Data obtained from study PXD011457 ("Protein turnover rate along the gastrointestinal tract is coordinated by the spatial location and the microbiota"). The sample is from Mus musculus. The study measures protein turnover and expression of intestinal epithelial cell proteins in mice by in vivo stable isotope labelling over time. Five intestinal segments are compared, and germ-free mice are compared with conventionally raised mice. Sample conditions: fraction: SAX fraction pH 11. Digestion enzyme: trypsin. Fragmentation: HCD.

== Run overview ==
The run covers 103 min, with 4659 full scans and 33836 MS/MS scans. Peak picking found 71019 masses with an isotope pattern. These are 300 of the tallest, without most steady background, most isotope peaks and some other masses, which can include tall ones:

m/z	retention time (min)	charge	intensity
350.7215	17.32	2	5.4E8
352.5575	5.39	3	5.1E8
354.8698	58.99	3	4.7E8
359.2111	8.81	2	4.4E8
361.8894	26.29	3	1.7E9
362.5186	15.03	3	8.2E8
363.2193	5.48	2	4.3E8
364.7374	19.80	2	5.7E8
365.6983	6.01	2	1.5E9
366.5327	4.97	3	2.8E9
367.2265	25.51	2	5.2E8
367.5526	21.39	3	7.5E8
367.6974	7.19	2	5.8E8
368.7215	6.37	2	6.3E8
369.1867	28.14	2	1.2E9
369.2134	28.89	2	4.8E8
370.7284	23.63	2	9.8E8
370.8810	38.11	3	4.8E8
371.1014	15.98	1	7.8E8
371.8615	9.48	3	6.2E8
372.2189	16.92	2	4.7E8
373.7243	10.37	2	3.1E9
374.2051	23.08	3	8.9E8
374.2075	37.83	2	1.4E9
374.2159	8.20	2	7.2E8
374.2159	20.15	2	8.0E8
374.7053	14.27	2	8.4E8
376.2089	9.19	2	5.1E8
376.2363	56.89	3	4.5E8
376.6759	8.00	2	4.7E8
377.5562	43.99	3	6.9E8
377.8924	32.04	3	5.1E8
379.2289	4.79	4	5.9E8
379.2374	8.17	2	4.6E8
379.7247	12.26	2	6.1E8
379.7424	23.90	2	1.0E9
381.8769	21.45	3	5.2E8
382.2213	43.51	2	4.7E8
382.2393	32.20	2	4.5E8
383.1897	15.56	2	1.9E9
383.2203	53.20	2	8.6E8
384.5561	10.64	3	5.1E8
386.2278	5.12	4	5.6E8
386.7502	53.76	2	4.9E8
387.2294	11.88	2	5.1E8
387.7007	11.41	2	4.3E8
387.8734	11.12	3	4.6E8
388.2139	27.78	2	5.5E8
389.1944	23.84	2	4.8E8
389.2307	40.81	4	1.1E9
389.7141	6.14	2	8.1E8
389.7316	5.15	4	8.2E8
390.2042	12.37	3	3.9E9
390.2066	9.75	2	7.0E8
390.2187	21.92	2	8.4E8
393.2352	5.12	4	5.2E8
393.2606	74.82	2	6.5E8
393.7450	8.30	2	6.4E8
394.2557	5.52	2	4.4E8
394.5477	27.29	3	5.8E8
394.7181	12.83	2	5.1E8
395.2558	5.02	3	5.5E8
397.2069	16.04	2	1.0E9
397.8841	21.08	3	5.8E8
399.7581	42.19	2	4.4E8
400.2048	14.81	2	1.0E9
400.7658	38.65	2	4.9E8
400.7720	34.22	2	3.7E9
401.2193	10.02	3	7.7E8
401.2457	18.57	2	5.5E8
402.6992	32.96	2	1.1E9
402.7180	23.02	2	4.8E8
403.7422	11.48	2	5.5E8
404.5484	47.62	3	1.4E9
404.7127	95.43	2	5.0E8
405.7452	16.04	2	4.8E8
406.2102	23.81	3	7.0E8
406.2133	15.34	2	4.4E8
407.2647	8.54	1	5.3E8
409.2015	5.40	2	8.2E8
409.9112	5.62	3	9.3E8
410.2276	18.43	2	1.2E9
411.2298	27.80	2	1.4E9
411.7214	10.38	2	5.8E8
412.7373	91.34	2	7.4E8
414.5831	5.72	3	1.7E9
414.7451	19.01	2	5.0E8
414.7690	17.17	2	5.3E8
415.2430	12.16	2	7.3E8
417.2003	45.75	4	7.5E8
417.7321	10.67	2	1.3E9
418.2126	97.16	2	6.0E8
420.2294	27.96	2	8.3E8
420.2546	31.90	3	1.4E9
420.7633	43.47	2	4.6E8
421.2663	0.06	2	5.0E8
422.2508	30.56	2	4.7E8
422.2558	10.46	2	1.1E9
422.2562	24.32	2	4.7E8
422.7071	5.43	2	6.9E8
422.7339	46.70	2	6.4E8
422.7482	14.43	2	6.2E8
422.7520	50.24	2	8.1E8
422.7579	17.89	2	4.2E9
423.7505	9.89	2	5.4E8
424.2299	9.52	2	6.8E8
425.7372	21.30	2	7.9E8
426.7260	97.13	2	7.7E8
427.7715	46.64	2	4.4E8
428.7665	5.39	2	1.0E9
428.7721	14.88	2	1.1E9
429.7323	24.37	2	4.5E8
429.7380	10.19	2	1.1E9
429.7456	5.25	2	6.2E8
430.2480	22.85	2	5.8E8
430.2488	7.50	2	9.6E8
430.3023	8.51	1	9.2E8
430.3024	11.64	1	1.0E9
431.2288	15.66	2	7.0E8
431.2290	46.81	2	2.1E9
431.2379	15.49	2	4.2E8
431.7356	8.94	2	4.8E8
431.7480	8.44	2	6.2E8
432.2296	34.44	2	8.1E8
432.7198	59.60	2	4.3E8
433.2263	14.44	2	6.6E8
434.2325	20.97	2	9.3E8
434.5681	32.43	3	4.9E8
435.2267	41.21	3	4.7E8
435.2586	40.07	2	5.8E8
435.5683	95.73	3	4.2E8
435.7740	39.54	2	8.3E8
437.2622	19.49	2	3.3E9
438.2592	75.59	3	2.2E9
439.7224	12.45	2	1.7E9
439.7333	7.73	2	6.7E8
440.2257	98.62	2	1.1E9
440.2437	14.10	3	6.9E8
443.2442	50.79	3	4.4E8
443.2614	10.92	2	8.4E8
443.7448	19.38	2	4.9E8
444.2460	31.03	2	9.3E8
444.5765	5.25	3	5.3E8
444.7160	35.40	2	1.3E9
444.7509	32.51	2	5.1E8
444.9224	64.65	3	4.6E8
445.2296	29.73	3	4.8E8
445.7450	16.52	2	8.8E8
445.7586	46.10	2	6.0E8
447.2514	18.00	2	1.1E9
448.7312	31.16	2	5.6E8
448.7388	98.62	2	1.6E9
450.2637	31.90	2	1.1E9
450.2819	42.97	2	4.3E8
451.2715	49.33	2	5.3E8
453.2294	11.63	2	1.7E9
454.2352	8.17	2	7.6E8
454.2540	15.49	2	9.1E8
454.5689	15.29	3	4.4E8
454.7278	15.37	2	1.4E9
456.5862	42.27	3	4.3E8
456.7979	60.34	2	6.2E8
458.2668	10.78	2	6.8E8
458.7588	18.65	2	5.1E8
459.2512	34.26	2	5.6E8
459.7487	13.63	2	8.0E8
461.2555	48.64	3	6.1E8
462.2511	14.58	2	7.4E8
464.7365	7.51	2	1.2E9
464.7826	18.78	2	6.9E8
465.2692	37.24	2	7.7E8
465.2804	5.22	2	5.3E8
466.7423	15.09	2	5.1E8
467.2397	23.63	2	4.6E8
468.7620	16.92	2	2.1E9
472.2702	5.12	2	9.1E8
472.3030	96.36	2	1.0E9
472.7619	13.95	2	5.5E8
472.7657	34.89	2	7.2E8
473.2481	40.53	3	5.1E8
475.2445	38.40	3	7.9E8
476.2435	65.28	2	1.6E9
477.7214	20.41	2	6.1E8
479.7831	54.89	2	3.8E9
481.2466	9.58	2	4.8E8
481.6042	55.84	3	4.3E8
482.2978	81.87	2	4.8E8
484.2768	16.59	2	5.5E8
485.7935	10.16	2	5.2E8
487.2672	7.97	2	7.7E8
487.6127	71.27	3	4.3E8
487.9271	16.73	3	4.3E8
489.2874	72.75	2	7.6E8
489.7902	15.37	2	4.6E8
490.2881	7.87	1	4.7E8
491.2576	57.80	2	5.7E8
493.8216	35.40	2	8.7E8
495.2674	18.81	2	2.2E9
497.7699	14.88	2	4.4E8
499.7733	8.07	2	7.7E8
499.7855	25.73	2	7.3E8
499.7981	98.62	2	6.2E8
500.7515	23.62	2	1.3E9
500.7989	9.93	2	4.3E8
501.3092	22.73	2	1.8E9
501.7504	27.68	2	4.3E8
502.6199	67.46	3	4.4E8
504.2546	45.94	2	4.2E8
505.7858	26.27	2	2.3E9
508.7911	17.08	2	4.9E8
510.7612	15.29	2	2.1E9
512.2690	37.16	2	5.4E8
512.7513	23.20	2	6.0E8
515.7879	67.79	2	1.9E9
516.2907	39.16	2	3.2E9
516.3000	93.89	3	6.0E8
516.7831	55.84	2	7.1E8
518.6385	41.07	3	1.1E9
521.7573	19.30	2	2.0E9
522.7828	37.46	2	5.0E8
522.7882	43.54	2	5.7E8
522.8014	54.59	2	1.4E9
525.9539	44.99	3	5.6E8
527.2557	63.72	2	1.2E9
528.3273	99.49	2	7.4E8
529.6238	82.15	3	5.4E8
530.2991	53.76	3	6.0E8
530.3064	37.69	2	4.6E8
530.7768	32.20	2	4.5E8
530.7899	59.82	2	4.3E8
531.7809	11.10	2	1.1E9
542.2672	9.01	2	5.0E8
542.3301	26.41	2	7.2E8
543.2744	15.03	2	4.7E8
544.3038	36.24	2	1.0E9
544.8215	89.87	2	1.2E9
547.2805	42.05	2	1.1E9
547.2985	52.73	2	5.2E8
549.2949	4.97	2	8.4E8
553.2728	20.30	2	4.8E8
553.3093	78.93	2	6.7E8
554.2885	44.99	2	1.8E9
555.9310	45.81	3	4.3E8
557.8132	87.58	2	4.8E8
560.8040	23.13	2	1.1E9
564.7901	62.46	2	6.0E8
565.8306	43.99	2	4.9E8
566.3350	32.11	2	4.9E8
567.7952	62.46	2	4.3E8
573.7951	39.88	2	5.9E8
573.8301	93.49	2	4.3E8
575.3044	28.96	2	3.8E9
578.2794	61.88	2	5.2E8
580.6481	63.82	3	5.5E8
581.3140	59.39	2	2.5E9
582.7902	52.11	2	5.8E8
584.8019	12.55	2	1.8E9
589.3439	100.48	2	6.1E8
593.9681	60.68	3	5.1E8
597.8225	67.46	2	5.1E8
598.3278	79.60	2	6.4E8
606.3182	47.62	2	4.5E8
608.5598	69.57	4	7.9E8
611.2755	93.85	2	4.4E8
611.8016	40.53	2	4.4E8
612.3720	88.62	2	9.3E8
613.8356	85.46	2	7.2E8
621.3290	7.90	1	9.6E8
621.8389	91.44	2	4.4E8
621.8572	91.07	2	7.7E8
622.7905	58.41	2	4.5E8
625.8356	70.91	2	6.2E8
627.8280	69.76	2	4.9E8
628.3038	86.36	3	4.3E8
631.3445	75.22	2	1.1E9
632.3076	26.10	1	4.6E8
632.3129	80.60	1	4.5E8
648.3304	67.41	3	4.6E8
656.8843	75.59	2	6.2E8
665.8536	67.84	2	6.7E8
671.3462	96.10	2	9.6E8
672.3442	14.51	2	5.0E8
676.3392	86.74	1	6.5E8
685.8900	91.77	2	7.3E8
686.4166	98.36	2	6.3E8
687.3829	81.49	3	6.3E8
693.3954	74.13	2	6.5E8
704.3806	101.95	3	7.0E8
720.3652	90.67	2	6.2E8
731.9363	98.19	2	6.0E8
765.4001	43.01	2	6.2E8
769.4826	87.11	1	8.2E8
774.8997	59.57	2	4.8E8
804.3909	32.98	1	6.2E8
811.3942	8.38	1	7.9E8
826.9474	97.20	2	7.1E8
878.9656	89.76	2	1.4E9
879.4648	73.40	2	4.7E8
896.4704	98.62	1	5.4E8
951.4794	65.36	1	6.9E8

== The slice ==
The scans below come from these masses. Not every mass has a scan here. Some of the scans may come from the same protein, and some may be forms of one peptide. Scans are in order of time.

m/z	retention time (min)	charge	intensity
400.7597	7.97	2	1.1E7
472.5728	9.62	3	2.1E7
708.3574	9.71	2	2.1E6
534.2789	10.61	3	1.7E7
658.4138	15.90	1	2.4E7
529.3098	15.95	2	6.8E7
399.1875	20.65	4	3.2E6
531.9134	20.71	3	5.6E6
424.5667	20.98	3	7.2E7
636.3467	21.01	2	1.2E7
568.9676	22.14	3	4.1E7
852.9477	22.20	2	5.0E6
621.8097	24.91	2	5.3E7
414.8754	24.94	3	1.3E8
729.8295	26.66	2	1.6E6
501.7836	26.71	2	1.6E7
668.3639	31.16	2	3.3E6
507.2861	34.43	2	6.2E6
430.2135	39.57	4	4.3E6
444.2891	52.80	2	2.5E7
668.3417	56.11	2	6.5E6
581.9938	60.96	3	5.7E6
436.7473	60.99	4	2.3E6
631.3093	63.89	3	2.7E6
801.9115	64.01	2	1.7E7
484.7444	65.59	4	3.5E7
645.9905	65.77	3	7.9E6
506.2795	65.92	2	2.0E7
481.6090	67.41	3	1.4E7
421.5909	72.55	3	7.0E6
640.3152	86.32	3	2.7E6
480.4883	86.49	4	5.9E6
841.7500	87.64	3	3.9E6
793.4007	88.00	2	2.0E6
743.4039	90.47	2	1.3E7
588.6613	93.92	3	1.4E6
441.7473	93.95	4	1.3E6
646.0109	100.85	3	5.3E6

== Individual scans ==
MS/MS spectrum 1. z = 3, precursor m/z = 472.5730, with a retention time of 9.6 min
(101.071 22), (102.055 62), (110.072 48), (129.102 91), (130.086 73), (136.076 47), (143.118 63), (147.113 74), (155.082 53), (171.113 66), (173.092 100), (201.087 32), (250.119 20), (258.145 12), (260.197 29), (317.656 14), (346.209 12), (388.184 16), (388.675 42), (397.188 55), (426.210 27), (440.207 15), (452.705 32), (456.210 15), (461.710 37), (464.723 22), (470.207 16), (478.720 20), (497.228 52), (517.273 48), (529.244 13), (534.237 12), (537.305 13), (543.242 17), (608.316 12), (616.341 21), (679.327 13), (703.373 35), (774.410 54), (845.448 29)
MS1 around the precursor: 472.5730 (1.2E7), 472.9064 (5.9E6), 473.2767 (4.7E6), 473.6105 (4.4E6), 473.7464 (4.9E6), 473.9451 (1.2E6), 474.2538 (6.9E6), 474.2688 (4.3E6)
Proposed peptide: AEQERQHNYLK - 0.99
From: Pre-mRNA-processing-splicing factor 8 (Prpf8, Q99PV0)
Marked peaks: 147.113 = y1 +K | 260.197 = y2 +L | 537.305 = y4 +NY | 608.316 = y9^2 | 201.087 = b2 +AE | 440.207 = b7^2 | 497.228 = b8^2 +N | 129.102 = y1-18 | 130.086 = y1-17 | 173.092 = a2 | 101.071 = imm. Q | 102.055 = imm. E | 110.072 = imm. H | 136.076 = imm. Y
Probable co-eluting peptide: VAASVGNAQK/2 at m/z 472.76, with 171.113 = b2 | 346.209 = y3 | 517.273 = y5 | 616.341 = y6 | 703.373 = y7 | 774.410 = y8 | 845.448 = y9

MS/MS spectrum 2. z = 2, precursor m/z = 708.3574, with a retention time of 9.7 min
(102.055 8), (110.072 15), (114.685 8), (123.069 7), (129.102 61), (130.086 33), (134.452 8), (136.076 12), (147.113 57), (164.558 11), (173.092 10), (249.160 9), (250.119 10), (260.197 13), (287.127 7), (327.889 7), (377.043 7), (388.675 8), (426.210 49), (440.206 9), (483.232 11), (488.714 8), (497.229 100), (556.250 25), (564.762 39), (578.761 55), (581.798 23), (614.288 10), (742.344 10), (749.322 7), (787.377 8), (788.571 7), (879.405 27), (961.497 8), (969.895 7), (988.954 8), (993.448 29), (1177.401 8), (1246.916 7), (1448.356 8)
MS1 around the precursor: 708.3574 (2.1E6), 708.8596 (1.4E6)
The same neutral mass as scan 1, at another charge and at about the same time. Recurring here: scan 1's b7^2, b8^2, y1 and y2.
Proposed peptide: AEQERQHNYLK - 0.95
From: Pre-mRNA-processing-splicing factor 8 (Prpf8, Q99PV0)
Marked peaks: 147.113 = y1 +K | 260.197 = y2 +L | 614.288 = b5 | 742.344 = b6 +Q | 879.405 = b7 +H | 440.206 = b7^2 | 993.448 = b8 +N | 497.229 = b8^2 | 578.761 = b9^2 +Y | 129.102 = y1-18 | 130.086 = y1-17 | 488.714 = b8-17^2 | 173.092 = a2 | 102.055 = imm. E | 110.072 = imm. H | 136.076 = imm. Y

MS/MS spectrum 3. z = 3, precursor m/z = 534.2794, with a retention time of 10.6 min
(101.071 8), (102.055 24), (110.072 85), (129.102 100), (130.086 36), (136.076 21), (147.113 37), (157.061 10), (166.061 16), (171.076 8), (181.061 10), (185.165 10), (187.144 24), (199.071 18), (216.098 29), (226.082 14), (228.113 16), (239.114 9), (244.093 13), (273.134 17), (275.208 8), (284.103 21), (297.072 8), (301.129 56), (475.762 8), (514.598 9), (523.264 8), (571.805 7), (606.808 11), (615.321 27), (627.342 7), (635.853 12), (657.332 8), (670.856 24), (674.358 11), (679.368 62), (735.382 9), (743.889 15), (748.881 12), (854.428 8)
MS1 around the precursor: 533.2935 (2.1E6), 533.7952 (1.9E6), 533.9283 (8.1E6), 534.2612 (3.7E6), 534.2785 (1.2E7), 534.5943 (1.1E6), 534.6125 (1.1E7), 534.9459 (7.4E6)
Proposed peptide: NESARQQLERQNK - 0.99
From: Myosin-11 (Myh11, O08638)
Marked peaks: 147.113 = y1 +K | 674.358 = y5 | 635.853 = y10^2 | 679.368 = y11^2 +S | 743.889 = y12^2 +E | 244.093 = b2 +NE | 606.808 = b10^2 | 129.102 = y1-18 | 130.086 = y1-17 | 657.332 = y5-17 | 627.342 = y10-17^2 | 670.856 = y11-17^2 | 735.382 = y12-17^2 | 226.082 = b2-18 | 216.098 = a2 | 101.071 = imm. Q | 102.055 = imm. E

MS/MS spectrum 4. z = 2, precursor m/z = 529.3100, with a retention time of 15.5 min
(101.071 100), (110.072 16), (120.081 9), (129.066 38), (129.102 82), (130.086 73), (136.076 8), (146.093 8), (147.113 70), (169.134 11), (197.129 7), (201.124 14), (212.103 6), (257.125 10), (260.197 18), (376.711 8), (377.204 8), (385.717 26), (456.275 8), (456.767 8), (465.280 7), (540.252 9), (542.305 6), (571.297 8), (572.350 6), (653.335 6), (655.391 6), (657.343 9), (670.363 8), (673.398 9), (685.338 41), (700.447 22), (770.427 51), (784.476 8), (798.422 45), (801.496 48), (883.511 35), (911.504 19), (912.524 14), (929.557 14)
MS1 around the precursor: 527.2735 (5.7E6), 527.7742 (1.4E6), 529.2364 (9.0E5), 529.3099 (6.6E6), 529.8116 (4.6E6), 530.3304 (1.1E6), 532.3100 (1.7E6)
Proposed peptide: GAQTGRNLLK - 0.99
From: V-type proton ATPase subunit D (Atp6v1d, P57746)
Marked peaks: 147.113 = y1 +K | 260.197 = y2 +L | 700.447 = y6 | 801.496 = y7 +T | 929.557 = y8 +Q | 465.280 = y8^2 | 129.066 = b2 +GA | 257.125 = b3 +Q | 571.297 = b6 +TGR | 685.338 = b7 +N | 798.422 = b8 +L | 911.504 = b9 +L | 129.102 = y1-18 | 130.086 = y1-17 | 912.524 = y8-17 | 456.275 = y8-18^2 | 456.767 = y8-17^2 | 101.071 = a2 | 657.343 = a7 | 770.427 = a8 | 883.511 = a9

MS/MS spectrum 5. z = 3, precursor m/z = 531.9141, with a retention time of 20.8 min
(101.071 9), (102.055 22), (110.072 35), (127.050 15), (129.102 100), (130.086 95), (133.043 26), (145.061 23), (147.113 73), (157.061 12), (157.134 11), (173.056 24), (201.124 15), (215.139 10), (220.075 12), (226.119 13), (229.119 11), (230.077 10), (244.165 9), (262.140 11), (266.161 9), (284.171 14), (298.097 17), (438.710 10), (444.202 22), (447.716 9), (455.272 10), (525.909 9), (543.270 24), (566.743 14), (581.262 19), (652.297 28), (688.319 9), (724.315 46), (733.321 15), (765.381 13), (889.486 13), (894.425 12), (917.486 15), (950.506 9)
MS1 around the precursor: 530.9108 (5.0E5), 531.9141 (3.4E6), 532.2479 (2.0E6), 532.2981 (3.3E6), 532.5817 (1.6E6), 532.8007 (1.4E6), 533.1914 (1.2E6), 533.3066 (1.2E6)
Proposed peptide: C(+57.02)SDGERARAELSDK - 0.90
From: Myosin-11 (Myh11, O08638)
Marked peaks: 147.113 = y1 +K | 262.140 = y2 +D | 566.743 = b10^2 | 724.315 = b13^2 +LSD | 129.102 = y1-18 | 130.086 = y1-17 | 133.043 = a1 | 220.075 = a2 | 525.909 = prec-18^3 | 102.055 = imm. E
Probable co-eluting peptide: NGGNQEVEIAHC(+57.02)HK/3 at m/z 531.58, with 284.171 = y2 | 444.202 = y3 | 581.262 = y4 | 652.297 = y5 | 765.381 = y6 | 894.425 = y7

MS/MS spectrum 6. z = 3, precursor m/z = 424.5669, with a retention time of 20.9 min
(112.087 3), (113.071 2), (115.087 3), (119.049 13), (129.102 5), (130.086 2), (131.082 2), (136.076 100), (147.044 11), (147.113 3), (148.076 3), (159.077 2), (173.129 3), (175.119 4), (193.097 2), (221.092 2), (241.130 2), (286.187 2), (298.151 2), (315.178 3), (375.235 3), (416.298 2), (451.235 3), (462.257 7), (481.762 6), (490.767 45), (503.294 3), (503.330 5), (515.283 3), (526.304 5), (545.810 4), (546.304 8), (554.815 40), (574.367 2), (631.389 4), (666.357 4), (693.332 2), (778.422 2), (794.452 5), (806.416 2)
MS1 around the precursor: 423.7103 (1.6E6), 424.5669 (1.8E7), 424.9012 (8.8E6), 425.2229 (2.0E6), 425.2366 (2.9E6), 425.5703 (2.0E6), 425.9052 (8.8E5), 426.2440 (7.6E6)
Proposed peptide: YGTRYGASLRK - 0.99
From: Large ribosomal subunit protein eL43 (Rpl37a, P61514)
Marked peaks: 147.113 = y1 +K | 416.298 = y3 +LR | 503.330 = y4 +S | 574.367 = y5 +A | 631.389 = y6 +G | 794.452 = y7 +Y | 526.304 = y9^2 +TR | 554.815 = y10^2 +G | 221.092 = b2 +YG | 129.102 = y1-18 | 130.086 = y1-17 | 286.187 = y2-17 | 545.810 = y10-18^2 | 546.304 = y10-17^2 | 193.097 = a2 | 131.082 = int GT-28 | 159.077 = int GT | 315.178 = int GTR | 112.087 = imm. R-17 | 136.076 = imm. Y

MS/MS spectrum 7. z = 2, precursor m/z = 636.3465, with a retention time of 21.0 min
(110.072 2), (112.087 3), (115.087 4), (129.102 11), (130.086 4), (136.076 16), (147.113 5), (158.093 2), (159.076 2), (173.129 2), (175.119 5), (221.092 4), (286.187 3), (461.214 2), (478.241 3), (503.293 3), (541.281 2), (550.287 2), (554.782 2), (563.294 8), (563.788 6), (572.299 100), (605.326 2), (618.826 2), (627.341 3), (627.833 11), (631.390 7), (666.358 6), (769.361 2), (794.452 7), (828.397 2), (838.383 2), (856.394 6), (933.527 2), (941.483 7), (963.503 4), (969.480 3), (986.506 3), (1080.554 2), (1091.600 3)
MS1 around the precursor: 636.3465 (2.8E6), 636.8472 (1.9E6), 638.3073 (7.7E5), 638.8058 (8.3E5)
The same neutral mass as scan 6, at another charge and at about the same time. The peaks in common include scan 6's b2, y1, y6 and y7.
Proposed peptide: YGTRYGASLRK - 0.99
From: Large ribosomal subunit protein eL43 (Rpl37a, P61514)
Marked peaks: 147.113 = y1 +K | 631.390 = y6 | 794.452 = y7 +Y | 221.092 = b2 +YG | 478.241 = b4 +TR | 769.361 = b7 +YGA | 856.394 = b8 +S | 969.480 = b9 +L | 563.294 = b10^2 +R | 129.102 = y1-18 | 130.086 = y1-17 | 286.187 = y2-17 | 933.527 = y8-17 | 1091.600 = y10-17 | 461.214 = b4-17 | 838.383 = b8-18 | 554.782 = b10-17^2 | 828.397 = a8 | 941.483 = a9 | 627.341 = prec-18^2 | 627.833 = prec-17^2 | 112.087 = imm. R-17 | 136.076 = imm. Y

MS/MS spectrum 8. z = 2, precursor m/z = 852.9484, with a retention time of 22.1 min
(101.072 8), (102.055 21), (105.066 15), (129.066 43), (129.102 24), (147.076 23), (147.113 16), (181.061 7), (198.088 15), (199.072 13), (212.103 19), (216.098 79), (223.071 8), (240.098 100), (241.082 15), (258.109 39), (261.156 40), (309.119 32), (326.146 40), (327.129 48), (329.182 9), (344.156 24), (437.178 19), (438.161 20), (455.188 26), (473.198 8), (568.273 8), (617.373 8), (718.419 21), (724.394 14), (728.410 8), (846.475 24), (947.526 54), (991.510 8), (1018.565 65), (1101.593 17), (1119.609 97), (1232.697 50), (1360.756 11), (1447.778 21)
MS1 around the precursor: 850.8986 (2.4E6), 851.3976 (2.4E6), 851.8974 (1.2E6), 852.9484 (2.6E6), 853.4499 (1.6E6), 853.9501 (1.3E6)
Proposed peptide: EQSQLTATQTRTVNK - 0.99
From: Pre-mRNA-processing-splicing factor 8 (Prpf8, Q99PV0)
Marked peaks: 147.113 = y1 +K | 261.156 = y2 +N | 617.373 = y5 +RTV | 718.419 = y6 +T | 846.475 = y7 +Q | 947.526 = y8 +T | 1018.565 = y9 +A | 1119.609 = y10 +T | 1232.697 = y11 +L | 1360.756 = y12 +Q | 1447.778 = y13 +S | 724.394 = y13^2 | 258.109 = b2 +EQ | 473.198 = b4 +SQ | 129.102 = y1-18 | 1101.593 = y10-18 | 240.098 = b2-18 | 241.082 = b2-17 | 327.129 = b3-18 | 455.188 = b4-18 | 568.273 = b5-18 | 102.055 = a1 | 198.088 = int QS-18 | 216.098 = int QS | 326.146 = int QSQ-18 | 329.182 = int SQL | 344.156 = int QSQ | 101.072 = imm. Q

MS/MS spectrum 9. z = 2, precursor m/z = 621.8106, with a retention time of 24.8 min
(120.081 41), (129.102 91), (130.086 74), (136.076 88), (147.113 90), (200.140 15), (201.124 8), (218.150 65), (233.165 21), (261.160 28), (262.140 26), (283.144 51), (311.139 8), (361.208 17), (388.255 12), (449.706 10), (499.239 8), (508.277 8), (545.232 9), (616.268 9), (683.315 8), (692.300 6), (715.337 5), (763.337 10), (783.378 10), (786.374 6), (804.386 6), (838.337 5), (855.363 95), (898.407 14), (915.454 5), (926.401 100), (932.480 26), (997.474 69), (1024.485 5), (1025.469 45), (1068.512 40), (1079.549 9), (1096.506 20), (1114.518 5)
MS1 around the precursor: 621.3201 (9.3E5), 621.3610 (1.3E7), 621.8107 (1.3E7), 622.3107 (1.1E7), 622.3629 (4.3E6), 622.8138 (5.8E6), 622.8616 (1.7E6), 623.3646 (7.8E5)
Proposed peptide: YFSERGDAVAK - 0.99
From: Proteasome activator complex subunit 1 (Psme1, P97371) (or a close relative)
Marked peaks: 147.113 = y1 +K | 218.150 = y2 +A | 388.255 = y4 +AV | 932.480 = y9 | 1079.549 = y10 +F | 311.139 = b2 +YF | 683.315 = b5 +SER | 855.363 = b7 +GD | 926.401 = b8 +A | 1025.469 = b9 +V | 1096.506 = b10 +A | 129.102 = y1-18 | 130.086 = y1-17 | 200.140 = y2-18 | 201.124 = y2-17 | 915.454 = y9-17 | 838.337 = b7-17 | 283.144 = a2 | 898.407 = a8 | 997.474 = a9 | 1068.512 = a10 | 120.081 = imm. F | 136.076 = imm. Y

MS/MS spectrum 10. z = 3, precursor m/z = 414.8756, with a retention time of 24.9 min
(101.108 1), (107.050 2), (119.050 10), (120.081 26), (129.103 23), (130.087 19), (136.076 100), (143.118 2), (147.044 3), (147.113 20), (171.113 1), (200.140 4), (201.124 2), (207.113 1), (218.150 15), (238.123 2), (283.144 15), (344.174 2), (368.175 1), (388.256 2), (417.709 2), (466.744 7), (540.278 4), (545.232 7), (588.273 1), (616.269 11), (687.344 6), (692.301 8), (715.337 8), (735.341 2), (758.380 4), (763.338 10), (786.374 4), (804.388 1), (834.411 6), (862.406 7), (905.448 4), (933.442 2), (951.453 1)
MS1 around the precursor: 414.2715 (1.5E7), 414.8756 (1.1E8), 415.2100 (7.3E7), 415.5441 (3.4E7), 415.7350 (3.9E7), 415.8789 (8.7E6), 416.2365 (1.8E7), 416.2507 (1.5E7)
The same neutral mass as scan 9, in a different charge state and at about the same time. Recurring here: that scan's y1, y2 and y4.
Proposed peptide: YFSERGDAVAK - 0.99
From: Proteasome activator complex subunit 1 (Psme1, P97371) (or a close relative)
Marked peaks: 147.113 = y1 +K | 218.150 = y2 +A | 388.256 = y4 +AV | 466.744 = y9^2 | 540.278 = y10^2 +F | 129.103 = y1-18 | 130.087 = y1-17 | 200.140 = y2-18 | 201.124 = y2-17 | 283.144 = a2 | 143.118 = int AV-28 | 171.113 = int AV | 101.108 = imm. K | 120.081 = imm. F | 136.076 = imm. Y

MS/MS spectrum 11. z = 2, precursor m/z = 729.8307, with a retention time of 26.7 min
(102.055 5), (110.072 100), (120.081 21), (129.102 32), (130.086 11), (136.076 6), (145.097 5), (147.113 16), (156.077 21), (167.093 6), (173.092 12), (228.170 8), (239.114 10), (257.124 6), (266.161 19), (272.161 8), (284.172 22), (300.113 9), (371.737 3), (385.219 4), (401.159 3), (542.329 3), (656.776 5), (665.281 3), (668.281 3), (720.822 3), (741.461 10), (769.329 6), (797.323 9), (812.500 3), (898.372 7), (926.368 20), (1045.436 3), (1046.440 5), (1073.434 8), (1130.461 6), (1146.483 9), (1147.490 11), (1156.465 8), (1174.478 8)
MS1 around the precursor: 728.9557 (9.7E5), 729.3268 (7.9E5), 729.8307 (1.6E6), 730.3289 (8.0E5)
Proposed peptide: C(+57.02)RTSYEEFTHK at M+1 - 0.99
From: Pre-mRNA-processing-splicing factor 8 (Prpf8, Q99PV0)
Marked peaks: 147.113 = y1 +K | 284.172 = y2 +H | 385.219 = y3 +T | 668.281 = b5 | 797.323 = b6 +E | 926.368 = b7 +E | 1073.434 = b8 +F | 1174.478 = b9 +T | 129.102 = y1-18 | 130.086 = y1-17 | 266.161 = y2-18 | 300.113 = b2-17 | 401.159 = b3-17 | 1156.465 = b9-18 | 769.329 = a6 | 898.372 = a7 | 1045.436 = a8 | 1146.483 = a9 | 239.114 = int TH | 102.055 = imm. E | 110.072 = imm. H | 120.081 = imm. F | 136.076 = imm. Y | 1046.440 = a8 isotope | 1147.490 = a9 isotope

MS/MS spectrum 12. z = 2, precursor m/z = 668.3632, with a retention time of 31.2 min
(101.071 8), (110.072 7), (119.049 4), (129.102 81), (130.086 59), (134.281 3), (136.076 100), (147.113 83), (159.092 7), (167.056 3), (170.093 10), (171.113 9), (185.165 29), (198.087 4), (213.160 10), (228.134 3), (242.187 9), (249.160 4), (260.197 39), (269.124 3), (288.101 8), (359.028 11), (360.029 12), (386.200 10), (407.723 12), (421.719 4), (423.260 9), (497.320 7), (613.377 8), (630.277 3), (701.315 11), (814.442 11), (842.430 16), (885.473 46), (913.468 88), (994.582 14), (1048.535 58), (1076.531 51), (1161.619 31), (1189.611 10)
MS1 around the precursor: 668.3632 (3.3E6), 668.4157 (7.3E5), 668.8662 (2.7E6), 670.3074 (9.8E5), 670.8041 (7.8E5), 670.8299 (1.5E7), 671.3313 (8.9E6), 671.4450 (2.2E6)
Proposed peptide: VLQRNC(+57.02)AAYLK - 0.50; alternatively VIQRNC(+57.02)AAYLK - 0.50
Leucine and isoleucine cannot be told apart here.
From: Myosin-11 (Myh11, O08638) (or a close relative)
Marked peaks for the leading candidate: 147.113 = y1 +K | 260.197 = y2 +L | 423.260 = y3 +Y | 213.160 = b2 +VL | 497.320 = b4 +QR | 386.200 = b6^2 +NC(+57.02) | 842.430 = b7 +A | 421.719 = b7^2 | 913.468 = b8 +A | 1076.531 = b9 +Y | 1189.611 = b10 +L | 129.102 = y1-18 | 130.086 = y1-17 | 242.187 = y2-18 | 185.165 = a2 | 885.473 = a8 | 1048.535 = a9 | 1161.619 = a10 | 101.071 = imm. Q | 136.076 = imm. Y

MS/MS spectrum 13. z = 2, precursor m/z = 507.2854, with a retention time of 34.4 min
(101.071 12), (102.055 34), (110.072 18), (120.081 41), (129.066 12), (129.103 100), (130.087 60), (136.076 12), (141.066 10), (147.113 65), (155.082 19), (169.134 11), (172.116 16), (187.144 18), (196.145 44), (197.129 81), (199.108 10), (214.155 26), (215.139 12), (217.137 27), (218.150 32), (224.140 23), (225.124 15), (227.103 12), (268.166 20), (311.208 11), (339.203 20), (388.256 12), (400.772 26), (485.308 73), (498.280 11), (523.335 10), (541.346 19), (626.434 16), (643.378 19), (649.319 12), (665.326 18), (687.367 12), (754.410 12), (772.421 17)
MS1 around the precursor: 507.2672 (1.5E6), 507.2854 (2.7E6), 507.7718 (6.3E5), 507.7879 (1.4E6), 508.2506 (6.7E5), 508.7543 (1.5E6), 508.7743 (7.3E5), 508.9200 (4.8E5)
Proposed peptide: QLEGTPGLAK - 0.99
From: NLR family CARD domain-containing protein 4 (Nlrc4, Q3UP24)
Marked peaks: 147.113 = y1 +K | 218.150 = y2 +A | 388.256 = y4 +GL | 485.308 = y5 +P | 643.378 = y7 +GT | 772.421 = y8 +E | 129.103 = y1-18 | 130.087 = y1-17 | 754.410 = y8-18 | 224.140 = b2-18 | 225.124 = b2-17 | 665.326 = b7-18 | 101.071 = a1 | 214.155 = a2 | 498.280 = prec-18^2 | 268.166 = int PGL | 339.203 = int PGLA | 102.055 = imm. E

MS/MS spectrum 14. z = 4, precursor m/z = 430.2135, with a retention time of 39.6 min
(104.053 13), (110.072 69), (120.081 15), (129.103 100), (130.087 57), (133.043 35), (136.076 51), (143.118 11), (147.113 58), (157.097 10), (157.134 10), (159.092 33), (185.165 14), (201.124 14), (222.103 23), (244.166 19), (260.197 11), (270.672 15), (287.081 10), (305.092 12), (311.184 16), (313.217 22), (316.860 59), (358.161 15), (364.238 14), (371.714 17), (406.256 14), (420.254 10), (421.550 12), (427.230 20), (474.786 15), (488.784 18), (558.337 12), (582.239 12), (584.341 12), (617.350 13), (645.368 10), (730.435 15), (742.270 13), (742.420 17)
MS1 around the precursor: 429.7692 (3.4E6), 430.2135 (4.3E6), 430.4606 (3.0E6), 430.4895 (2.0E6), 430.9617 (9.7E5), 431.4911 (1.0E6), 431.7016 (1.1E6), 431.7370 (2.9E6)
Proposed peptide: RRAVGIWHC(+57.02)GSC(+57.02)MK - 0.90
From: Large ribosomal subunit protein eL43 (Rpl37a, P61514)
Marked peaks: 147.113 = y1 +K | 582.239 = y5 | 742.270 = y6 +C(+57.02) | 270.672 = b5^2 | 420.254 = b7^2 +IW | 488.784 = b8^2 +H | 129.103 = y1-18 | 130.087 = y1-17 | 287.081 = int C(+57.02)GS-18 | 305.092 = int C(+57.02)GS | 104.053 = imm. M | 110.072 = imm. H | 133.043 = imm. C(cam) | 159.092 = imm. W

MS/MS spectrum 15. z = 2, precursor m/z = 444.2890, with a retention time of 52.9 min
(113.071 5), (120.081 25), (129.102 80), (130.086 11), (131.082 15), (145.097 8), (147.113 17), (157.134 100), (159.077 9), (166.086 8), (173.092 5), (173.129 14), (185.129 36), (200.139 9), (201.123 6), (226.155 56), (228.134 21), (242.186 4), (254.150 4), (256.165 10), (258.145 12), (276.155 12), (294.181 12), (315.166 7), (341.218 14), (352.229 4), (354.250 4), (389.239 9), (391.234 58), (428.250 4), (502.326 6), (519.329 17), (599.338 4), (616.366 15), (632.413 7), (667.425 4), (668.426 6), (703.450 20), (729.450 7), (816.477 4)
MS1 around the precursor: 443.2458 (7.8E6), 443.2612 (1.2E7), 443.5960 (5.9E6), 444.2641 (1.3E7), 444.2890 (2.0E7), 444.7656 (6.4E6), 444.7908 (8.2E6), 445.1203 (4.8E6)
Proposed peptide: ALAIKPKF - 0.99
From: Armadillo repeat-containing protein 10 (Armc10, Q9D0L7)
Marked peaks: 166.086 = y1 +F | 294.181 = y2 +K | 391.234 = y3 +P | 519.329 = y4 +K | 632.413 = y5 +I | 703.450 = y6 +A | 352.229 = y6^2 | 185.129 = b2 +AL | 256.165 = b3 +A | 157.134 = a2 | 226.155 = int KP | 242.186 = int IK | 354.250 = int KPK | 120.081 = imm. F

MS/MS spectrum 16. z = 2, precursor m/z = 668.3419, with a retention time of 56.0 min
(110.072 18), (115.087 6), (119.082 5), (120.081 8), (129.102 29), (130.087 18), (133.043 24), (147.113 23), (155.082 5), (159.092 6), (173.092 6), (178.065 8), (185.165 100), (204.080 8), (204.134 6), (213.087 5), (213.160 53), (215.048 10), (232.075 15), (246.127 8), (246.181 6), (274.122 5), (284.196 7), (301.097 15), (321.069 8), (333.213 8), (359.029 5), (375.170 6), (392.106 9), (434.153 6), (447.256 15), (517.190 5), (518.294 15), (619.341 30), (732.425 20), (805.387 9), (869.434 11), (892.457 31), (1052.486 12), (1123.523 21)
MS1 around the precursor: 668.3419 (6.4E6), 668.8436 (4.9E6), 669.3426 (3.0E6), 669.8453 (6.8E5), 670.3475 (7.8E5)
Proposed peptide: LVAC(+57.02)C(+57.02)LTANSVK - 0.99
From: NLR family CARD domain-containing protein 4 (Nlrc4, Q3UP24)
Marked peaks: 147.113 = y1 +K | 246.181 = y2 +V | 333.213 = y3 +S | 447.256 = y4 +N | 518.294 = y5 +A | 619.341 = y6 +T | 732.425 = y7 +L | 892.457 = y8 +C(+57.02) | 1052.486 = y9 +C(+57.02) | 1123.523 = y10 +A | 213.160 = b2 +LV | 284.196 = b3 +A | 129.102 = y1-18 | 130.087 = y1-17 | 185.165 = a2 | 155.082 = int TA-18 | 173.092 = int TA | 204.080 = int AC(+57.02)-28 | 232.075 = int AC(+57.02) | 246.127 = int C(+57.02)L-28 | 274.122 = int C(+57.02)L | 321.069 = int C(+57.02)C(+57.02) | 375.170 = int C(+57.02)LT | 392.106 = int AC(+57.02)C(+57.02) | 434.153 = int C(+57.02)C(+57.02)L | 133.043 = imm. C(cam)

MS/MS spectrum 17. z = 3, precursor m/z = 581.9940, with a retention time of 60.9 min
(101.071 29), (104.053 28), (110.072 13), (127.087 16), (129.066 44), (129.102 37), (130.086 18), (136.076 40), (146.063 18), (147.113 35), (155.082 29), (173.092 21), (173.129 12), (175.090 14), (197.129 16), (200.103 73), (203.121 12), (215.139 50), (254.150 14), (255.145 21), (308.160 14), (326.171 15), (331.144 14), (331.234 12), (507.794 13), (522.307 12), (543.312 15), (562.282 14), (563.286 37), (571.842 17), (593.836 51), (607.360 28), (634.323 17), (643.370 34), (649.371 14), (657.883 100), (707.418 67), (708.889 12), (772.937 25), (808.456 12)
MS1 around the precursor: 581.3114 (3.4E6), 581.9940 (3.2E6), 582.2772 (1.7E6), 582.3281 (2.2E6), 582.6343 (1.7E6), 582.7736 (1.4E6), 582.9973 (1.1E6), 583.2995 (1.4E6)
Proposed peptide: GAAMVTAVASRVQAQRK - 0.99
From: Hexokinase HKDC1 (Hkdc1, Q91W97)
Marked peaks: 147.113 = y1 +K | 522.307 = y9^2 | 571.842 = y10^2 +V | 607.360 = y11^2 +A | 657.883 = y12^2 +T | 707.418 = y13^2 +V | 772.937 = y14^2 +M | 808.456 = y15^2 +A | 129.066 = b2 +GA | 200.103 = b3 +A | 331.144 = b4 +M | 129.102 = y1-18 | 130.086 = y1-17 | 649.371 = y12-17^2 | 101.071 = a2 | 155.082 = int TA-18 | 173.092 = int TA | 104.053 = imm. M

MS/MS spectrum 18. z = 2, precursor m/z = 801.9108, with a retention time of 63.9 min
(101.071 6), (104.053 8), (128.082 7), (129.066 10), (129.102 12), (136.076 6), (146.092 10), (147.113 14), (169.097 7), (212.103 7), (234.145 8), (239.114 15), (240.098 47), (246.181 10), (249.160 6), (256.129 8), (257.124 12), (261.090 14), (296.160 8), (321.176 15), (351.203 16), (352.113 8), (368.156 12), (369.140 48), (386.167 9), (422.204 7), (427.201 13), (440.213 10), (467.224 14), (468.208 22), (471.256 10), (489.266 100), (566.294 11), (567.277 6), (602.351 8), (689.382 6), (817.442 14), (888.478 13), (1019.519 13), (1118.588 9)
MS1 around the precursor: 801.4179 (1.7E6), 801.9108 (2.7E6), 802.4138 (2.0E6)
Proposed peptide: QQEVVMAGASLPASSK - 0.99
From: Golgi resident protein GCP60 (Acbd3, Q8BMP6)
Marked peaks: 147.113 = y1 +K | 234.145 = y2 +S | 321.176 = y3 +S | 489.266 = y5 +PA | 602.351 = y6 +L | 689.382 = y7 +S | 817.442 = y9 +GA | 888.478 = y10 +A | 1019.519 = y11 +M | 1118.588 = y12 +V | 257.124 = b2 +QQ | 386.167 = b3 +E | 129.102 = y1-18 | 471.256 = y5-18 | 239.114 = b2-18 | 240.098 = b2-17 | 368.156 = b3-18 | 369.140 = b3-17 | 467.224 = b4-18 | 468.208 = b4-17 | 566.294 = b5-18 | 567.277 = b5-17 | 101.071 = a1 | 129.066 = int AG | 169.097 = int PA | 256.129 = int PAS | 104.053 = imm. M

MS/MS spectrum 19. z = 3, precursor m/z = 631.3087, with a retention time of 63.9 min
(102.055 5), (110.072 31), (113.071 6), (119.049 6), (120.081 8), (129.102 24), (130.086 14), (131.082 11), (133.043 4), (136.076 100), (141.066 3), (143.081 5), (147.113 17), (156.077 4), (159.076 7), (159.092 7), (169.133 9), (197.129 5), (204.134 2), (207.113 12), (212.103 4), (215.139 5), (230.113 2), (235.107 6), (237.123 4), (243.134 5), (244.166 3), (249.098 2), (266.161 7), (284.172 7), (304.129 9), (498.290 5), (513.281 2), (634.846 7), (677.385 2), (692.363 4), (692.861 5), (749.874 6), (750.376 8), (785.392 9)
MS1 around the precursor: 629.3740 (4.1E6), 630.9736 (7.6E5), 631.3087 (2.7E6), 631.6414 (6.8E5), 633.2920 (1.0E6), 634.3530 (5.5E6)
Proposed peptide: GTYADDC(+57.02)LVQRVTQHK at M+1 - 0.99
From: rRNA-processing protein FCF1 homolog (Fcf1, Q9CTH6)
Marked peaks: 147.113 = y1 +K | 284.172 = y2 +H | 513.281 = y4 +TQ | 498.290 = y8^2 | 634.846 = y10^2 +C(+57.02)L | 692.363 = y11^2 +D | 749.874 = y12^2 +D | 785.392 = y13^2 +A | 159.076 = b2 +GT | 129.102 = y1-18 | 130.086 = y1-17 | 266.161 = y2-18 | 141.066 = b2-18 | 304.129 = b3-18 | 131.082 = a2 | 207.113 = int YA-28 | 212.103 = int TQ-18 | 230.113 = int TQ | 235.107 = int YA | 110.072 = imm. H | 133.043 = imm. C(cam) | 136.076 = imm. Y | 692.861 = y11^2 isotope | 750.376 = y12^2 isotope

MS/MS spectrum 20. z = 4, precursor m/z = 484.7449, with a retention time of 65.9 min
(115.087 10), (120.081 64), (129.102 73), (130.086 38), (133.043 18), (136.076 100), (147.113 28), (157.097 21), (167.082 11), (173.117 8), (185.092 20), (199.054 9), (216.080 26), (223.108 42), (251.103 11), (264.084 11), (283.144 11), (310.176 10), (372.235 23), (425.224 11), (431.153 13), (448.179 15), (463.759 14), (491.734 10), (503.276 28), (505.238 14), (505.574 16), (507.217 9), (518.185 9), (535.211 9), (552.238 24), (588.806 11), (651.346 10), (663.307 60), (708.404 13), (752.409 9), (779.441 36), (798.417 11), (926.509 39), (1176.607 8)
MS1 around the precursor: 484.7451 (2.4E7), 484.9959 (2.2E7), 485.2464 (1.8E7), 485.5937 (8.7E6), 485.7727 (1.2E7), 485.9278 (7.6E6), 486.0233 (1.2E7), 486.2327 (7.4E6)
Proposed peptide: C(+57.02)MRSKPSYFAERLYK - 0.99
From: Annexin A4 (Anxa4, P97429)
Marked peaks: 147.113 = y1 +K | 310.176 = y2 +Y | 708.404 = y5 +ERL | 779.441 = y6 +A | 926.509 = y7 +F | 463.759 = y7^2 | 1176.607 = y9 +SY | 588.806 = y9^2 | 425.224 = y10^3 +P | 448.179 = b3 +C(+57.02)MR | 535.211 = b4 +S | 663.307 = b5 +K | 505.238 = b12^3 | 129.102 = y1-18 | 130.086 = y1-17 | 431.153 = b3-17 | 216.080 = b3-17^2 | 518.185 = b4-17 | 133.043 = a1 | 264.084 = a2 | 507.217 = a4 | 157.097 = int PS-28 | 167.082 = int PS-18 | 185.092 = int PS | 223.108 = int SY-28 | 251.103 = int SY | 372.235 = int RSK | 503.276 = int MRSK | 120.081 = imm. F | 136.076 = imm. Y | 505.574 = b12^3 isotope

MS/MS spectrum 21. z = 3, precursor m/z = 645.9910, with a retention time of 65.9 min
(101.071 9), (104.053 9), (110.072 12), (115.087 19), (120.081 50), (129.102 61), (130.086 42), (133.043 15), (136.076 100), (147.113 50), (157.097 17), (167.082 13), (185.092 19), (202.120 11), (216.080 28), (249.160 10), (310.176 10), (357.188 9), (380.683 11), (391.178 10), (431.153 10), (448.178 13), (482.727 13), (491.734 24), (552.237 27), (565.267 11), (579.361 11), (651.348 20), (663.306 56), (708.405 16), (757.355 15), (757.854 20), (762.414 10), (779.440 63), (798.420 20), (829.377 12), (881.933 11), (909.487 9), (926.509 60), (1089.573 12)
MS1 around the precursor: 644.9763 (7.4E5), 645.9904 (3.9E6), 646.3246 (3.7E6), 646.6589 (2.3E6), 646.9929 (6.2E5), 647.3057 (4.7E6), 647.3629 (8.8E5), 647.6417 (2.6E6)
The same neutral mass as scan 20, at another charge and at about the same time. The peaks in common include scan 20's b3, b5, y1, y2, y5, y6 and y7.
Proposed peptide: C(+57.02)MRSKPSYFAERLYK - 0.99
From: Annexin A4 (Anxa4, P97429)
Marked peaks: 147.113 = y1 +K | 310.176 = y2 +Y | 579.361 = y4 +RL | 708.405 = y5 +E | 779.440 = y6 +A | 926.509 = y7 +F | 1089.573 = y8 +Y | 448.178 = b3 +C(+57.02)MR | 663.306 = b5 +SK | 380.683 = b6^2 +P | 757.355 = b12^2 | 129.102 = y1-18 | 130.086 = y1-17 | 762.414 = y6-17 | 909.487 = y7-17 | 431.153 = b3-17 | 216.080 = b3-17^2 | 829.377 = b7-18 | 133.043 = a1 | 157.097 = int PS-28 | 167.082 = int PS-18 | 185.092 = int PS | 357.188 = int AER | 104.053 = imm. M | 120.081 = imm. F | 136.076 = imm. Y | 757.854 = b12^2 isotope

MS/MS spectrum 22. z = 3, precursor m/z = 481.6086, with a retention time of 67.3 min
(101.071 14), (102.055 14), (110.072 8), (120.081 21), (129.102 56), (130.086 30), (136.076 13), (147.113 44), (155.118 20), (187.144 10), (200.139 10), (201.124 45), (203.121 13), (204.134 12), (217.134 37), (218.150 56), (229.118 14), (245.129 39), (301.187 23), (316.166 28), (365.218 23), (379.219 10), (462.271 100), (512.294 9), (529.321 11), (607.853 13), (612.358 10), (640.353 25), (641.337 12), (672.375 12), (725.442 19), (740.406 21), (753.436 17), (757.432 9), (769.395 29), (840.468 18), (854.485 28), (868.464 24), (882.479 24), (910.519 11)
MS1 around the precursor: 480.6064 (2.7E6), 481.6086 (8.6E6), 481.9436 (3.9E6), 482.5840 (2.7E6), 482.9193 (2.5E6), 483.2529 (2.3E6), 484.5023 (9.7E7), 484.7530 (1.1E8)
Proposed peptide: VEGRLANQIPFAK - 0.99
From: Armadillo repeat-containing protein 10 (Armc10, Q9D0L7)
Marked peaks: 147.113 = y1 +K | 218.150 = y2 +A | 365.218 = y3 +F | 462.271 = y4 +P | 607.853 = y11^2 | 672.375 = y12^2 +E | 229.118 = b2 +VE | 740.406 = b7 | 868.464 = b8 +Q | 129.102 = y1-18 | 130.086 = y1-17 | 200.139 = y2-18 | 201.124 = a2 | 840.468 = a8 | 217.134 = int PF-28 | 245.129 = int PF | 316.166 = int PFA | 101.071 = imm. Q | 102.055 = imm. E | 120.081 = imm. F

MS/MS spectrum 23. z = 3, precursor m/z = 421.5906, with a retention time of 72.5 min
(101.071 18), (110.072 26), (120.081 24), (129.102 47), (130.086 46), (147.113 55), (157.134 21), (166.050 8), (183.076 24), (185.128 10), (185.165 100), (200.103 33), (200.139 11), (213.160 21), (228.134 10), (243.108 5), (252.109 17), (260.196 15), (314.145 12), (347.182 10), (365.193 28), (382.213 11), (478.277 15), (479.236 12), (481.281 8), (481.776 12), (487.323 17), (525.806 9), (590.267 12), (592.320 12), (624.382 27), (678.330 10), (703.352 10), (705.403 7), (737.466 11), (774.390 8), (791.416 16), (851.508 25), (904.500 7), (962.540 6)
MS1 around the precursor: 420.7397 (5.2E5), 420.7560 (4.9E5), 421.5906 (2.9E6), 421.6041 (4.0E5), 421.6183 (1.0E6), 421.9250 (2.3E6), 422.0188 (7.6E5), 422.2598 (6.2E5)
Proposed peptide: VLAQNLHNLIK - 0.99
From: NLR family CARD domain-containing protein 4 (Nlrc4, Q3UP24)
Marked peaks: 147.113 = y1 +K | 260.196 = y2 +I | 487.323 = y4 +NL | 624.382 = y5 +H | 737.466 = y6 +L | 851.508 = y7 +N | 525.806 = y9^2 +AQ | 213.160 = b2 +VL | 129.102 = y1-18 | 130.086 = y1-17 | 962.540 = y8-17 | 481.776 = y8-17^2 | 185.165 = a2 | 157.134 = int LA-28 | 185.128 = int LA | 200.103 = int AQ | 200.139 = int NL-28 | 228.134 = int NL | 243.108 = int QN | 252.109 = int HN | 314.145 = int AQN | 365.193 = int NLH | 478.277 = int LHNL | 479.236 = int NLHN | 101.071 = imm. Q | 110.072 = imm. H

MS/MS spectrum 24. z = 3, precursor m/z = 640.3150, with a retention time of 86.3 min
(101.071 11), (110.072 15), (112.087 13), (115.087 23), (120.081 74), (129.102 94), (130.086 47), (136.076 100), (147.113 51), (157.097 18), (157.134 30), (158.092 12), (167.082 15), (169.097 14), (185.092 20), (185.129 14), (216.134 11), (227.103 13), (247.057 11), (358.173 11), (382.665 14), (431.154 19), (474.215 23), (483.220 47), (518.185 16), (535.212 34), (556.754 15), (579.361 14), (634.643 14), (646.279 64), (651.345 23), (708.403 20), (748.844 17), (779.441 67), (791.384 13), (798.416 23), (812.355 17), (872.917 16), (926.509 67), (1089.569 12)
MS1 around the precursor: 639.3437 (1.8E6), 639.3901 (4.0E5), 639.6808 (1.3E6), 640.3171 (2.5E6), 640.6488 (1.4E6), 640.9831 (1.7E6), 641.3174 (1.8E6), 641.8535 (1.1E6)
Compared with scan 20, this peptide measures about 17.03 Da lighter. Recurring here: scan 20's y1, y5, y6 and y7. Shifted by that mass: that scan's b3 to 431.154, b4 to 518.185, b5 to 646.279.
Proposed peptide: C(+39.99)MRSKPSYFAERLYK - 0.70; alternatively something unlisted - 0.30
From: Annexin A4 (Anxa4, P97429), if the peptide is right
Marked peaks: 147.113 = y1 +K | 579.361 = y4 +RLY | 708.403 = y5 +E | 779.441 = y6 +A | 926.509 = y7 +F | 1089.569 = y8 +Y | 431.154 = b3 +C(+39.99)MR | 518.185 = b4 +S | 646.279 = b5 +K | 748.844 = b12^2 | 129.102 = y1-18 | 130.086 = y1-17 | 812.355 = b7-18 | 247.057 = a2 | 634.643 = prec-17^3 | 157.097 = int PS-28 | 167.082 = int PS-18 | 185.092 = int PS | 216.134 = int SK | 112.087 = imm. R-17 | 120.081 = imm. F | 136.076 = imm. Y

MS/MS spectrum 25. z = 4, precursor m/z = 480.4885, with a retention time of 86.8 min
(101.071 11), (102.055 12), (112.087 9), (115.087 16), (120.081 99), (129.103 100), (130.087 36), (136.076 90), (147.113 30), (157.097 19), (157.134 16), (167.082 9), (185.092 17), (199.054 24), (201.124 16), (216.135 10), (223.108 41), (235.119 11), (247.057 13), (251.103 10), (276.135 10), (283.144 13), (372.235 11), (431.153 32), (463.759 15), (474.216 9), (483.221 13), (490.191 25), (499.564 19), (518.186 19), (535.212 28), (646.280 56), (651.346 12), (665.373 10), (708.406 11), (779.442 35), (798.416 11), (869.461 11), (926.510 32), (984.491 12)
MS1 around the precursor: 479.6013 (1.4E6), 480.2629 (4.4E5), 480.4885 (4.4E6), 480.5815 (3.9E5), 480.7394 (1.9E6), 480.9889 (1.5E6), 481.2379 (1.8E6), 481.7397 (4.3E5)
Relative to scan 20, this peptide measures about 17.03 Da lighter. Recurring here: that scan's y1, y5, y6, y7 and y7^2. Shifted by that mass, divided by the ion's charge: scan 20's b3 to 431.153, b4 to 518.186, b5 to 646.280, b12^3 to 499.564.
Proposed peptide: C(+39.99)MRSKPSYFAERLYK - 0.70; alternatively something unlisted - 0.30
From: Annexin A4 (Anxa4, P97429), if the peptide is right
Marked peaks: 147.113 = y1 +K | 708.406 = y5 | 779.442 = y6 +A | 926.510 = y7 +F | 463.759 = y7^2 | 431.153 = b3 +C(+39.99)MR | 518.186 = b4 +S | 646.280 = b5 +K | 499.564 = b12^3 | 129.103 = y1-18 | 130.087 = y1-17 | 247.057 = a2 | 490.191 = a4 | 157.097 = int PS-28 | 167.082 = int PS-18 | 185.092 = int PS | 216.135 = int SK | 223.108 = int SY-28 | 251.103 = int SY | 372.235 = int RSK | 102.055 = imm. E | 112.087 = imm. R-17 | 120.081 = imm. F | 136.076 = imm. Y

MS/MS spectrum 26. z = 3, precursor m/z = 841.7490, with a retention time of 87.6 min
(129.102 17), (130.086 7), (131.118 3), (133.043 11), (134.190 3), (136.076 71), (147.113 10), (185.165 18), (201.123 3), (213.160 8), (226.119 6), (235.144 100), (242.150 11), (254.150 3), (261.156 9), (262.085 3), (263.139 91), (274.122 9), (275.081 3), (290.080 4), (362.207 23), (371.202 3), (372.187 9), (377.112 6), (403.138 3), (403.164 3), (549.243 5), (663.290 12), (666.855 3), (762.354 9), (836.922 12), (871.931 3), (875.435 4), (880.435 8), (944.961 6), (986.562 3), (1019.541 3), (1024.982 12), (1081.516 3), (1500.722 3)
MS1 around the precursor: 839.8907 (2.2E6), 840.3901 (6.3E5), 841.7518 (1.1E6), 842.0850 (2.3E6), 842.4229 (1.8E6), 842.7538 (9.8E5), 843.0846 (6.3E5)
Proposed peptide: YVVLC(+57.02)ESPQDSRTLLVNC(+57.02)QNK - 0.99
From: TBC1 domain family member 15 (Tbc1d15, Q9CXF4)
Marked peaks: 147.113 = y1 +K | 261.156 = y2 +N | 549.243 = y4 +C(+57.02)Q | 663.290 = y5 +N | 762.354 = y6 +V | 875.435 = y7 +L | 666.855 = y11^2 | 836.922 = y14^2 +PQD | 880.435 = y15^2 +S | 944.961 = y16^2 +E | 1024.982 = y17^2 +C(+57.02) | 1081.516 = y18^2 +L | 263.139 = b2 +YV | 362.207 = b3 +V | 129.102 = y1-18 | 130.086 = y1-17 | 371.202 = y3-18 | 372.187 = y3-17 | 871.931 = y15-17^2 | 235.144 = a2 | 185.165 = int VL-28 | 213.160 = int VL | 226.119 = int PQ | 262.085 = int C(+57.02)E-28 | 274.122 = int LC(+57.02) | 275.081 = int NC(+57.02) | 290.080 = int C(+57.02)E | 377.112 = int C(+57.02)ES | 403.138 = int NC(+57.02)Q | 403.164 = int LC(+57.02)E | 133.043 = imm. C(cam) | 136.076 = imm. Y

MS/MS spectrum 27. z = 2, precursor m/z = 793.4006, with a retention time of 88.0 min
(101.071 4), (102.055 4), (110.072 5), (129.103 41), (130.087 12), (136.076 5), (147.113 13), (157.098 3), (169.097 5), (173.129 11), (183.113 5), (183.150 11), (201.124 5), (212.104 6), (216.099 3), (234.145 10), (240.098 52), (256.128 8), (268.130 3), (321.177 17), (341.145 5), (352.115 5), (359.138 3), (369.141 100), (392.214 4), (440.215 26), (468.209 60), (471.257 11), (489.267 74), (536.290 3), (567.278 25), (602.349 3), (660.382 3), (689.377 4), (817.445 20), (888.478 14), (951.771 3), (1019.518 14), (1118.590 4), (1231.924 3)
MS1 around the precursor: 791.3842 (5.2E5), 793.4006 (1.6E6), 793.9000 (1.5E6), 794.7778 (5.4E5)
Compared with scan 18, this peptide measures about 17.02 Da lighter. The peaks in common include that scan's y3, y5, y6, y7, y9, y10, y11 and y12. Moved by the same mass: that scan's b2 to 240.098, b3 to 369.141.
Proposed peptide: (-17.03)-QQEVVMAGASLPASSK - 0.99
From: Golgi resident protein GCP60 (Acbd3, Q8BMP6)
Marked peaks: 147.113 = y1 +K | 234.145 = y2 +S | 321.177 = y3 +S | 392.214 = y4 +A | 489.267 = y5 +P | 602.349 = y6 +L | 689.377 = y7 +S | 817.445 = y9 +GA | 888.478 = y10 +A | 1019.518 = y11 +M | 1118.590 = y12 +V | 240.098 = b2 +(-17.03)-QQ | 369.141 = b3 +E | 468.209 = b4 +V | 567.278 = b5 +V | 129.103 = y1-18 | 130.087 = y1-17 | 471.257 = y5-18 | 352.115 = b3-17 | 212.104 = a2 | 341.145 = a3 | 440.215 = a4 | 169.097 = int PA | 173.129 = int SL-28 | 183.113 = int SL-18 | 201.124 = int SL | 216.099 = int GAS | 256.128 = int PAS | 101.071 = imm. Q | 102.055 = imm. E

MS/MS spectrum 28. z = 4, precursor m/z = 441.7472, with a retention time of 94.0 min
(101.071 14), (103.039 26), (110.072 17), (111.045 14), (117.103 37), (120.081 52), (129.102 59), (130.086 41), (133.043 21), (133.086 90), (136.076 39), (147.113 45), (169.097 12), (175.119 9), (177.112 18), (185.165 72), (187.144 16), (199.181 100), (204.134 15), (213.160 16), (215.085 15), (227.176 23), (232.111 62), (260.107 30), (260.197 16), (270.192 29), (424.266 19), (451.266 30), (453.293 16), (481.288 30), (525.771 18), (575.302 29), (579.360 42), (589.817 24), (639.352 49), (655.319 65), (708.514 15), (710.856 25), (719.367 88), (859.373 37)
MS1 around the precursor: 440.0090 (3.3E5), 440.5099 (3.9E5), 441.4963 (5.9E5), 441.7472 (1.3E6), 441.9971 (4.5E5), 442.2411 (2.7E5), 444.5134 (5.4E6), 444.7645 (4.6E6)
Proposed peptide: ILVC(+57.02)VQRAEDYLRK at M+1 - 0.90
From: Ribosome quality control complex subunit NEMF (Nemf, Q8CCP0)
Marked peaks: 147.113 = y1 +K | 579.360 = y4 +YLR | 589.817 = y9^2 | 639.352 = y10^2 +V | 719.367 = y11^2 +C(+57.02) | 227.176 = b2 +IL | 129.102 = y1-18 | 130.086 = y1-17 | 710.856 = y11-17^2 | 199.181 = a2 | 101.071 = imm. Q | 133.043 = imm. C(cam) | 136.076 = imm. Y

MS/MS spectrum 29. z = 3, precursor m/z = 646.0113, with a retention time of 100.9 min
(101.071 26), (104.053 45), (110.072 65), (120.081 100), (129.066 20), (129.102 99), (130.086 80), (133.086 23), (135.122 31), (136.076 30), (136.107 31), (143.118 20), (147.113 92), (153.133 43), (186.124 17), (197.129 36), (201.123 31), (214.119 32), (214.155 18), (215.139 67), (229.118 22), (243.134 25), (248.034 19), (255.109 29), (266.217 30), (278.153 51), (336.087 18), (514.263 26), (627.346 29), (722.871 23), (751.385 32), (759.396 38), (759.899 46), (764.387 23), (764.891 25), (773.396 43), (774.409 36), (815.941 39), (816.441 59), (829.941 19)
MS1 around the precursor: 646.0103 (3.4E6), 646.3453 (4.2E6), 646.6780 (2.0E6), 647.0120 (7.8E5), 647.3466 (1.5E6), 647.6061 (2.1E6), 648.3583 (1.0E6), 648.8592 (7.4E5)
Proposed peptide: DRIEIFPSRMAQTIMK - 0.90
From: V-type proton ATPase subunit D (Atp6v1d, P57746)
Marked peaks: 147.113 = y1 +K | 278.153 = y2 +M | 514.263 = b4 | 627.346 = b5 +I | 774.409 = b6 +F | 722.871 = b12^2 | 773.396 = b13^2 +T | 829.941 = b14^2 +I | 129.102 = y1-18 | 130.086 = y1-17 | 255.109 = b2-17 | 764.387 = b13-18^2 | 197.129 = int TI-18 | 215.139 = int TI | 243.134 = int IE | 101.071 = imm. Q | 104.053 = imm. M | 120.081 = imm. F | 764.891 = b13-18^2 isotope

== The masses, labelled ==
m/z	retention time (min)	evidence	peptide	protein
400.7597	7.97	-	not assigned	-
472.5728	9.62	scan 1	AEQERQHNYLK	Prpf8
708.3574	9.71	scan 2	AEQERQHNYLK	Prpf8
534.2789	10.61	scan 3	NESARQQLERQNK	Myh11
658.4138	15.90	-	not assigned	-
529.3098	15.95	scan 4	GAQTGRNLLK	Atp6v1d
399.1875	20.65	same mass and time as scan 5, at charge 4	C(+57.02)SDGERARAELSDK	Myh11
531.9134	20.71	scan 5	C(+57.02)SDGERARAELSDK	Myh11
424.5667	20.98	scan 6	YGTRYGASLRK	Rpl37a
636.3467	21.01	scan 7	YGTRYGASLRK	Rpl37a
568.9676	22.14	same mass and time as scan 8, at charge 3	EQSQLTATQTRTVNK	Prpf8
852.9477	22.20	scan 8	EQSQLTATQTRTVNK	Prpf8
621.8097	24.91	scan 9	YFSERGDAVAK	Psme1 (or a close relative)
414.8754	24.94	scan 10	YFSERGDAVAK	Psme1 (or a close relative)
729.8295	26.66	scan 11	C(+57.02)RTSYEEFTHK at M+1	Prpf8
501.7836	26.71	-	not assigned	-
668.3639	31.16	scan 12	VLQRNC(+57.02)AAYLK (I or L uncertain)	Myh11 (or a close relative)
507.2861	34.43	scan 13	QLEGTPGLAK	Nlrc4
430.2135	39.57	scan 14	RRAVGIWHC(+57.02)GSC(+57.02)MK	Rpl37a
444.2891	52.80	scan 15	ALAIKPKF	Armc10
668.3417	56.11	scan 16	LVAC(+57.02)C(+57.02)LTANSVK	Nlrc4
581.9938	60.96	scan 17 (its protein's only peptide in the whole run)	GAAMVTAVASRVQAQRK	Hkdc1 (rests on one peptide)
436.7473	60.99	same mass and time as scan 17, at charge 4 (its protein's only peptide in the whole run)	GAAMVTAVASRVQAQRK	Hkdc1 (rests on one peptide)
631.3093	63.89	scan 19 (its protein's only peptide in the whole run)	GTYADDC(+57.02)LVQRVTQHK at M+1	Fcf1 (rests on one peptide)
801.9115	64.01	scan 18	QQEVVMAGASLPASSK	Acbd3
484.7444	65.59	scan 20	C(+57.02)MRSKPSYFAERLYK	Anxa4
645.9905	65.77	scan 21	C(+57.02)MRSKPSYFAERLYK	Anxa4
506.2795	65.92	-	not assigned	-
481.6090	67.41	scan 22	VEGRLANQIPFAK	Armc10
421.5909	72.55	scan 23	VLAQNLHNLIK	Nlrc4
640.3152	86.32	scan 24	C(+39.99)MRSKPSYFAERLYK (uncertain)	Anxa4, if the peptide is right
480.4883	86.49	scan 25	C(+39.99)MRSKPSYFAERLYK (uncertain)	Anxa4, if the peptide is right
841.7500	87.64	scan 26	YVVLC(+57.02)ESPQDSRTLLVNC(+57.02)QNK	Tbc1d15
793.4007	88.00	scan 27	(-17.03)-QQEVVMAGASLPASSK	Acbd3
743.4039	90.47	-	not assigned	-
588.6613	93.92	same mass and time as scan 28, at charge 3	ILVC(+57.02)VQRAEDYLRK at M+1	Nemf
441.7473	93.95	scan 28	ILVC(+57.02)VQRAEDYLRK at M+1	Nemf
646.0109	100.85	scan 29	DRIEIFPSRMAQTIMK	Atp6v1d

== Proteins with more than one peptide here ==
- Scans 1, 2, 8 and 11: 3 peptides of Pre-mRNA-processing-splicing factor 8 (Prpf8, Q99PV0). These scans cover residues 786-796, 1200-1210 and 2035-2049 of its 2335 residues.
- Scans 3, 5 and 12: 3 peptides of Myosin-11 (Myh11, O08638). These scans cover residues 818-828, 1268-1281 and 1783-1795 of its 1972 residues. 1 of the peptides could also come from a close relative.
- Scans 4 and 29: 2 peptides of V-type proton ATPase subunit D (Atp6v1d, P57746). These scans cover residues 5-20 and 25-34 of its 247 residues.
- Scans 6, 7 and 14: 2 peptides of Large ribosomal subunit protein eL43 (Rpl37a, P61514). These scans cover residues 14-24 and 49-62 of its 92 residues.
- Scans 13, 16 and 23: 3 peptides of NLR family CARD domain-containing protein 4 (Nlrc4, Q3UP24). These scans cover residues 827-849 and 902-911 of its 1024 residues.
- Scans 15 and 22: 2 peptides of Armadillo repeat-containing protein 10 (Armc10, Q9D0L7). These scans cover residues 256-268 and 299-306 of its 306 residues.